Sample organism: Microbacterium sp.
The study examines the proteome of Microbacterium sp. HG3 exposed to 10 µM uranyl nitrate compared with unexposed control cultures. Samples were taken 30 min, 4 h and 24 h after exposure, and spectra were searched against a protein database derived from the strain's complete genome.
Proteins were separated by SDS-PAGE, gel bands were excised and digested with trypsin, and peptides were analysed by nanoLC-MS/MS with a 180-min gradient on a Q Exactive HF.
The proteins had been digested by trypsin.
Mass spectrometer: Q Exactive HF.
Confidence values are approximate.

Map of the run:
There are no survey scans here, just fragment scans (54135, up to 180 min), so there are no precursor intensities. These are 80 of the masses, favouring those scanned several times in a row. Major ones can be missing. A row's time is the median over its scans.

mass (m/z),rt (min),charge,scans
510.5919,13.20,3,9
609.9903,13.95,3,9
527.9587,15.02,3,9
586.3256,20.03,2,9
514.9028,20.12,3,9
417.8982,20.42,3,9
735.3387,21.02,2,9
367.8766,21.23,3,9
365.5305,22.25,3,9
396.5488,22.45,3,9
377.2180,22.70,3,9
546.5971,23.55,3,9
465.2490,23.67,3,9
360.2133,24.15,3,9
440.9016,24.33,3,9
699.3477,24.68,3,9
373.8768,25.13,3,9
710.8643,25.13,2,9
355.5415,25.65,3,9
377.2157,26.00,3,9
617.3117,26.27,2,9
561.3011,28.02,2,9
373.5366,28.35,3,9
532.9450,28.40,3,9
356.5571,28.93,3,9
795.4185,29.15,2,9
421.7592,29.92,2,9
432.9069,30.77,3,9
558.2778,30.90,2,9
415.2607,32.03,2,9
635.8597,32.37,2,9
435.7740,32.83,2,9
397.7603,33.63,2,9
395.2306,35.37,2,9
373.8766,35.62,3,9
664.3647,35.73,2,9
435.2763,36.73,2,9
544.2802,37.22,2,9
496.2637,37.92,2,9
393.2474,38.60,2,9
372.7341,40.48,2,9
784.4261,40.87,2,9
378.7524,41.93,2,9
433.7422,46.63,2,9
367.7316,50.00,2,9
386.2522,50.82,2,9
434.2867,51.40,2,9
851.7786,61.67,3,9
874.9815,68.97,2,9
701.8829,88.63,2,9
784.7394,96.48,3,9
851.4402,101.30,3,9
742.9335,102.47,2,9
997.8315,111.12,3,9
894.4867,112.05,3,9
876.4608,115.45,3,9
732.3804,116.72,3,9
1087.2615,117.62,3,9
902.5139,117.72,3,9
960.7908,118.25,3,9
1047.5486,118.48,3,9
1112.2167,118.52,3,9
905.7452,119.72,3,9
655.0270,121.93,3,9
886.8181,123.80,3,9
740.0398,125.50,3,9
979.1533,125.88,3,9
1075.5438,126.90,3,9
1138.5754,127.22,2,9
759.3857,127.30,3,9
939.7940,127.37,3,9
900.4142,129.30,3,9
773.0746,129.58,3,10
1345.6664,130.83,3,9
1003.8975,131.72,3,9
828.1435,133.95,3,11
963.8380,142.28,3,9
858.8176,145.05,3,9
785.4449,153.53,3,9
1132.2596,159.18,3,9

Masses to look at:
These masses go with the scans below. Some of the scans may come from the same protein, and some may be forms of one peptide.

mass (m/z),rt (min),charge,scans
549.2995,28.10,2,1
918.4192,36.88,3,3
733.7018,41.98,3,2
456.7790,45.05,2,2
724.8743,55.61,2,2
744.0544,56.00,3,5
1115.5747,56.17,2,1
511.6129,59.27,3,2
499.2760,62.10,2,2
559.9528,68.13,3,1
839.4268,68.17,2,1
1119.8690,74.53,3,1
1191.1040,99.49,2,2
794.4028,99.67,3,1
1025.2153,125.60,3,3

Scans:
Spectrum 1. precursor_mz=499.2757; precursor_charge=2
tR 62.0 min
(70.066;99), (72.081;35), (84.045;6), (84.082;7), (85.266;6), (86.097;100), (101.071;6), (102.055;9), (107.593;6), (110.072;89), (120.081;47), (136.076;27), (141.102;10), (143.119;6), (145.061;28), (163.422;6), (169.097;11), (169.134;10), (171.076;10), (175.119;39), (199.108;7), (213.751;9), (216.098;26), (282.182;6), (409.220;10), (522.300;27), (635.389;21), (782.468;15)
Match: SGAFLLAYR
Confidence: near certain, 99%
From: DNA topoisomerase (F6W70_07360, A0AAD3ZZY0, Microbacterium maritypicum)
Matched peaks:
imm. L/I: 86.10
imm. F: 120.08
imm. Y: 136.08
b2: 145.06
y1: 175.12
b3: 216.10
y3: 409.22
y4: 522.30
y5: 635.39

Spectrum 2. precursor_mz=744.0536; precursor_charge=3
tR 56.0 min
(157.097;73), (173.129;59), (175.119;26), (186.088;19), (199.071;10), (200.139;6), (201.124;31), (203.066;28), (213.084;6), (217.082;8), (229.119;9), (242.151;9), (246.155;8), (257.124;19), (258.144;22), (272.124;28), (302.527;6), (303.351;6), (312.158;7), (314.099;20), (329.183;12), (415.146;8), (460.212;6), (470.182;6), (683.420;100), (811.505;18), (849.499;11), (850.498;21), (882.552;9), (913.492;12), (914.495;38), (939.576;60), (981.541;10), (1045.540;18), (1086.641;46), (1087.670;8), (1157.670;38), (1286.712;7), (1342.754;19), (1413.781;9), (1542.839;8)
Match: GVDSETVEAGQAFGAKPGQILR
Confidence: near certain, 99%
Matched peaks:
b2: 157.10
internal TV-28: 173.13
y1: 175.12
internal GQ: 186.09
internal SE-18: 199.07
internal AK: 200.14
internal TV: 201.12
internal DS: 203.07
internal SE: 217.08
internal VE: 229.12
internal QI: 242.15
internal AGQ: 257.12
b3: 272.12
y6: 683.42
y8: 882.55
y9: 939.58
y10: 1086.64
y11: 1157.67
y13: 1342.75
y15: 1542.84

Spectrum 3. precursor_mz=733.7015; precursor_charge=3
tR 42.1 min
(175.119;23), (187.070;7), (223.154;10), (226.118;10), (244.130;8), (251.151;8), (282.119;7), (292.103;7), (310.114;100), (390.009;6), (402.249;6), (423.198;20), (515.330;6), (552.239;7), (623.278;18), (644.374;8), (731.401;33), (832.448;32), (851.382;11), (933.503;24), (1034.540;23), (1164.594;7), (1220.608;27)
Match: DGHIEALDKGETTTSELVQR
Confidence: near certain, 99%
From: NADP oxidoreductase (F6W70_12680, A0AAD3X0W4, Microbacterium maritypicum)
Matched peaks:
y1: 175.12
internal GE: 187.07
internal HI-28: 223.15
internal DK: 244.13
internal HI: 251.15
a3: 282.12
b3-18: 292.10
b3: 310.11
y3: 402.25
b4: 423.20
y4: 515.33
b5: 552.24
b6: 623.28
y5: 644.37
y6: 731.40
y7: 832.45
b8: 851.38
y8: 933.50
y9: 1034.54
y11: 1220.61

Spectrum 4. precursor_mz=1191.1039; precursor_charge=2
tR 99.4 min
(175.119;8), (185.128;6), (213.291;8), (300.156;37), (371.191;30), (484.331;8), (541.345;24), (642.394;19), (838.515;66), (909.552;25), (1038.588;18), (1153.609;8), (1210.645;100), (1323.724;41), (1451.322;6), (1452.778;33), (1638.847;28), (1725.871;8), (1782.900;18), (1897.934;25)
Match: ALDALDGSWEIGDEAPVTGPIVR
Confidence: near certain, 99%
Matched peaks:
y1: 175.12
b2: 185.13
b3: 300.16
b4: 371.19
y4: 484.33
y5: 541.35
y6: 642.39
y8: 838.52
y9: 909.55
y10: 1038.59
y11: 1153.61
y12: 1210.65
y13: 1323.72
y14: 1452.78
y15: 1638.85
y16: 1725.87
y17: 1782.90
y18: 1897.93

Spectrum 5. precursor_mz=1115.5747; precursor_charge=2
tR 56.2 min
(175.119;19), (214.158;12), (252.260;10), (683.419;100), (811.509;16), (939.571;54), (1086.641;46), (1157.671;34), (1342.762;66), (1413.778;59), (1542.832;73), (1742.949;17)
Same neutral mass as scan 2, in a different charge state and at about the same time. Shared peaks include that scan's y1, y6, y9, y10, y11, y13 and y15.
Match: GVDSETVEAGQAFGAKPGQILR
Confidence: very likely, 90%
Matched peaks:
y1: 175.12
y6: 683.42
y7: 811.51
y9: 939.57
y10: 1086.64
y11: 1157.67
y13: 1342.76
y14: 1413.78
y15: 1542.83
y17: 1742.95

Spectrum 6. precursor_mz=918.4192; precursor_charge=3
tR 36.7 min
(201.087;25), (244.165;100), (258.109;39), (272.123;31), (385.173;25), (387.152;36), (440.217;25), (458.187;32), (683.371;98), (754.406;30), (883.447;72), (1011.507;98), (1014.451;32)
Match: ADAEAPSAETAPAEASDSAGAEAPAEAAPK
Confidence: very likely, 90%
Matched peaks:
internal AE: 201.09
y2: 244.17
b3: 258.11
internal AEA: 272.12
internal EAPS: 385.17
b4: 387.15
b5: 458.19
y7: 683.37
y8: 754.41
y9: 883.45
y11: 1011.51
b11: 1014.45

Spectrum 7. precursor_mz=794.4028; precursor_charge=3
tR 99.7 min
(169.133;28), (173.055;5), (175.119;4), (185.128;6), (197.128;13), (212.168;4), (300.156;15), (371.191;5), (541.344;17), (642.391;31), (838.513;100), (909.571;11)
The same neutral mass as scan 4, in a different charge state and at about the same time. Recurring here: that scan's b2, b3, b4, y1, y5, y6 and y8.
Match: ALDALDGSWEIGDEAPVTGPIVR
Confidence: very likely, 90%
Matched peaks:
internal PV-28: 169.13
internal DG: 173.06
y1: 175.12
b2: 185.13
internal PV: 197.13
b3: 300.16
b4: 371.19
y5: 541.34
y6: 642.39
y8: 838.51

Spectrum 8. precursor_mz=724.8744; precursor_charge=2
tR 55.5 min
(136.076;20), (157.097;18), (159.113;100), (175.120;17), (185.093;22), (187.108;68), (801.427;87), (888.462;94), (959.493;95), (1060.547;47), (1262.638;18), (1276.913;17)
Match: SVTTTASPTELWR
Confidence: near certain, 99%
Matched peaks:
internal SP-28: 157.10
a2: 159.11
y1: 175.12
internal SP: 185.09
b2: 187.11
y6: 801.43
y7: 888.46
y8: 959.49
y9: 1060.55
y11: 1262.64

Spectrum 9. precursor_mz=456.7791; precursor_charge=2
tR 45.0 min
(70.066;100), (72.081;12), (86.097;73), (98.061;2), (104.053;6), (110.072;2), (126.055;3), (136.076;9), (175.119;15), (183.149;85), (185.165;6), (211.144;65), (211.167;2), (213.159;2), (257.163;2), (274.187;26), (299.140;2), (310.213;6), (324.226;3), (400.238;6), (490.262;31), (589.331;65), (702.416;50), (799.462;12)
Match: LPLVSEVR
Confidence: near certain, 99%
From: 2-amino-4-hydroxy-6-hydroxymethyldihydropteridine diphosphokinase (folK, A0AAJ5VCE6, Microbacterium maritypicum)
Matched peaks:
imm. P: 70.07
imm. V: 72.08
imm. L/I: 86.10
y1: 175.12
a2: 183.15
internal LV-28: 185.17
b2: 211.14
internal LV: 213.16
y2-17: 257.16
y2: 274.19
internal PLV: 310.21
b3: 324.23
y7^2: 400.24
y4: 490.26
y5: 589.33
y6: 702.42
y7: 799.46

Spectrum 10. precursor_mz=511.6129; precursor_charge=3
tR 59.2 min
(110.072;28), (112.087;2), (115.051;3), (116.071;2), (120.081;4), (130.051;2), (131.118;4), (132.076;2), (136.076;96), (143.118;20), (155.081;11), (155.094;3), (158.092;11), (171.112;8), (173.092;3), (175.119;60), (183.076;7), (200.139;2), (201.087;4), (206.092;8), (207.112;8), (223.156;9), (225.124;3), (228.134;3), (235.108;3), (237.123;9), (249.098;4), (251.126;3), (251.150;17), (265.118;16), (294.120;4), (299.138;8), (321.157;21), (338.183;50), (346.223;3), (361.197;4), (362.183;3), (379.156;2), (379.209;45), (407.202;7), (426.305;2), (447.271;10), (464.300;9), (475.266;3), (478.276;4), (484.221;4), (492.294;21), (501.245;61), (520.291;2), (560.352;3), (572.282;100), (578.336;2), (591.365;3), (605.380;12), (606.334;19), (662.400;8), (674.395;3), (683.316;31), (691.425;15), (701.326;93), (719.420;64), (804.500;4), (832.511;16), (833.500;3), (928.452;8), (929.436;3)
Match: LQHLLGGIEAYYR
Confidence: near certain, 99%
Matched peaks:
imm. H: 110.07
imm. R-17: 112.09
internal GG: 115.05
imm. Y: 136.08
internal LG-28: 143.12
y1-17: 158.09
internal LG: 171.11
internal EA-28: 173.09
y1: 175.12
internal EA-18: 183.08
internal EA: 201.09
internal AY-28: 207.11
internal HL-28: 223.16
b2-17: 225.12
internal LGG: 228.13
internal AY: 235.11
y3^2: 251.13
internal HL: 251.15
y2-17: 321.16
y2: 338.18
b3-18: 361.20
b3-17: 362.18
b3: 379.21
a4: 464.30
b4-17: 475.27
y3-17: 484.22
b4: 492.29
y3: 501.25
y4: 572.28
b5: 605.38
b6: 662.40
y5-18: 683.32
a7: 691.43
y5: 701.33
b7: 719.42
b8: 832.51
y8: 928.45

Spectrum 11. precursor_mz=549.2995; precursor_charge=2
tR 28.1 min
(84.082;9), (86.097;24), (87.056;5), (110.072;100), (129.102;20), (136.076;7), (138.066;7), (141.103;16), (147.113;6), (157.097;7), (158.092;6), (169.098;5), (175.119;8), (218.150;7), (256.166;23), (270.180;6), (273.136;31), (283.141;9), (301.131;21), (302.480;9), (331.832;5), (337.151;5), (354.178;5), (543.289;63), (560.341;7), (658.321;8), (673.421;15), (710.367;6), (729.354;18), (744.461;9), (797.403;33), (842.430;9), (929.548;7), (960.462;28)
Match: VGVLADPSSPR
Confidence: near certain, 99%
Matched peaks:
imm. L/I: 86.10
a2: 129.10
b2: 157.10
y1-17: 158.09
y1: 175.12
b3: 256.17
internal GVL: 270.18
y5: 543.29
y6: 658.32
y7: 729.35
y8: 842.43
Apparently also in the isolation window: APNAALTAAVAK, 2+, precursor 549.32. Ions: y1 147.11, b2 169.10, y2 218.15, b3 283.14, b4 354.18, y6 560.34, y7 673.42, y8 744.46, y10 929.55

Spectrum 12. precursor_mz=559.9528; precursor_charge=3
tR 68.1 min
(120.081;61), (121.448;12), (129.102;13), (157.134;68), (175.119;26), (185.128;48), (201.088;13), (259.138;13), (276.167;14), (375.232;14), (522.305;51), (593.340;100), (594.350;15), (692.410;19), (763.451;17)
Match: ALATAGDDAEAVAFVTR
Confidence: near certain, 99%
From: NADP oxidoreductase (F6W70_12680, A0AAD3X0W4, Microbacterium maritypicum)
Matched peaks:
imm. F: 120.08
a2: 157.13
y1: 175.12
b2: 185.13
internal AE: 201.09
y2-17: 259.14
y2: 276.17
y3: 375.23
y4: 522.31
y5: 593.34
y6: 692.41
y7: 763.45

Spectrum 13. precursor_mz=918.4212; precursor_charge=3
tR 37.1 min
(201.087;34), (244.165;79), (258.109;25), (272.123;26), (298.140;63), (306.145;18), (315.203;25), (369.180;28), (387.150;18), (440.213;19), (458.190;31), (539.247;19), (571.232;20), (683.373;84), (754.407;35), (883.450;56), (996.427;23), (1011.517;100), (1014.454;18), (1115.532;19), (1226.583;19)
Same precursor as scan 6 and at about the same time. Recurring here: that scan's b3, b4, b5, y2, y7, y8, y9 and y11.
Match: ADAEAPSAETAPAEASDSAGAEAPAEAAPK
Confidence: very likely, 90%
Matched peaks:
internal AE: 201.09
y2: 244.17
b3: 258.11
internal AEA: 272.12
internal EAP: 298.14
y3: 315.20
internal AEAP: 369.18
b4: 387.15
internal PAEAA: 440.21
b5: 458.19
y7: 683.37
y8: 754.41
y9: 883.45
b11-18: 996.43
y11: 1011.52

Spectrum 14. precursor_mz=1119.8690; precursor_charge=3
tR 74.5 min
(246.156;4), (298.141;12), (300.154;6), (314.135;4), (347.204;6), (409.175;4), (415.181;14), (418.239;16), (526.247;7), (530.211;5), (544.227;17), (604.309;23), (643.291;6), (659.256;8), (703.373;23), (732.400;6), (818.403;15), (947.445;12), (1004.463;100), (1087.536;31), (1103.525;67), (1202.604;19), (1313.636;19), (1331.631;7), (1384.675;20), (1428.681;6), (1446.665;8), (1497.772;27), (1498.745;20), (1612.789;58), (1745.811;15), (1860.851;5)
Match: LAYLDRPEEPEAIDPTTDEVVGEDVGEATAR
Confidence: near certain, 99%
Matched peaks:
y2: 246.16
internal PEA: 298.14
internal AID: 300.15
internal DPT: 314.14
y3: 347.20
internal DPTT: 415.18
y4: 418.24
internal PEAID: 526.25
internal PTTDE: 544.23
y6: 604.31
internal PTTDEV: 643.29
y7: 703.37
b6: 732.40
y8: 818.40
y9: 947.45
y10: 1004.46
b9: 1087.54
y11: 1103.53
y12: 1202.60
b11: 1313.64
y13: 1331.63
b12: 1384.68
y14-18: 1428.68
y14: 1446.67
b13: 1497.77
b14: 1612.79
y17: 1745.81
y18: 1860.85

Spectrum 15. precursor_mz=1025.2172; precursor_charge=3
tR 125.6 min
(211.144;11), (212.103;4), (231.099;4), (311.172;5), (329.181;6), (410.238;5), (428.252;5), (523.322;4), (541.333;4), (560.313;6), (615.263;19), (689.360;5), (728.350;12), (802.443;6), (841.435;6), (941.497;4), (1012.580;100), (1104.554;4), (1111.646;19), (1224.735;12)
Match: GATVVLESTTYPGTTEEILVPLLEAGSGLR
Confidence: very likely, 90%
Matched peaks:
internal PL: 211.14
b3-18: 212.10
internal TE: 231.10
b4-18: 311.17
b4: 329.18
b5-18: 410.24
b5: 428.25
b6-18: 523.32
b6: 541.33
y6: 560.31
internal PGTTEE: 615.26
y7: 689.36
y8: 802.44
b10-18: 941.50
y10: 1012.58
b11-18: 1104.55
y11: 1111.65
y12: 1224.74

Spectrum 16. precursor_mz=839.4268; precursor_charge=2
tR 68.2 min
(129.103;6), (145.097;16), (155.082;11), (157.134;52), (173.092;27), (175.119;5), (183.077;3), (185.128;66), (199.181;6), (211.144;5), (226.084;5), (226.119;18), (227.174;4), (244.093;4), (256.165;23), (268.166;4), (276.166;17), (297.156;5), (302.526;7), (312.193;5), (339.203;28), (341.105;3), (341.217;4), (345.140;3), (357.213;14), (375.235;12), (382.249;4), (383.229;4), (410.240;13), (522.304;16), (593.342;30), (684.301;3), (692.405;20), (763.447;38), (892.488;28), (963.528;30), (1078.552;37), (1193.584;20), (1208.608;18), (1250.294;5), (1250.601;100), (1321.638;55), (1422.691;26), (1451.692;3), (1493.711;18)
The same neutral mass as scan 12, at another charge and at about the same time. Recurring here: that scan's b2, y1, y2, y3, y4, y5, y6 and y7.
Match: ALATAGDDAEAVAFVTR
Confidence: near certain, 99%
From: NADP oxidoreductase (F6W70_12680, A0AAD3X0W4, Microbacterium maritypicum)
Matched peaks:
internal AT-28: 145.10
internal AT-18: 155.08
a2: 157.13
internal AT: 173.09
y1: 175.12
b2: 185.13
internal AGD: 244.09
b3: 256.17
y2: 276.17
b4-18: 339.20
internal TAGD: 345.14
b4: 357.21
y3: 375.24
b5-18: 410.24
y4: 522.30
y5: 593.34
y6: 692.41
y7: 763.45
y8: 892.49
y9: 963.53
y10: 1078.55
y11: 1193.58
y12: 1250.60
y13: 1321.64
y14: 1422.69
y15: 1493.71

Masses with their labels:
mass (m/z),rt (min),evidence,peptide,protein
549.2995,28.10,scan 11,VGVLADPSSPR,-
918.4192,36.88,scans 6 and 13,ADAEAPSAETAPAEASDSAGAEAPAEAAPK,-
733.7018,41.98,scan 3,DGHIEALDKGETTTSELVQR,NADP oxidoreductase (A0AAD3X0W4)
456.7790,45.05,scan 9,LPLVSEVR,folK
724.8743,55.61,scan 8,SVTTTASPTELWR,-
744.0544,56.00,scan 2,GVDSETVEAGQAFGAKPGQILR,-
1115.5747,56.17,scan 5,GVDSETVEAGQAFGAKPGQILR,-
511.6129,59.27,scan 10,LQHLLGGIEAYYR,-
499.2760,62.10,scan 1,SGAFLLAYR,DNA topoisomerase (A0AAD3ZZY0)
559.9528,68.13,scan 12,ALATAGDDAEAVAFVTR,NADP oxidoreductase (A0AAD3X0W4)
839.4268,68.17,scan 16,ALATAGDDAEAVAFVTR,NADP oxidoreductase (A0AAD3X0W4)
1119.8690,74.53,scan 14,LAYLDRPEEPEAIDPTTDEVVGEDVGEATAR,-
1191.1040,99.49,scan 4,ALDALDGSWEIGDEAPVTGPIVR,-
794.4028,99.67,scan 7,ALDALDGSWEIGDEAPVTGPIVR,-
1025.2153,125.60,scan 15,GATVVLESTTYPGTTEEILVPLLEAGSGLR,-

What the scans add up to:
- Scans 3, 12 and 16: 2 peptides of NADP oxidoreductase (F6W70_12680, A0AAD3X0W4, Microbacterium maritypicum). These scans cover residues 97-116 and 149-165 of its 213 residues.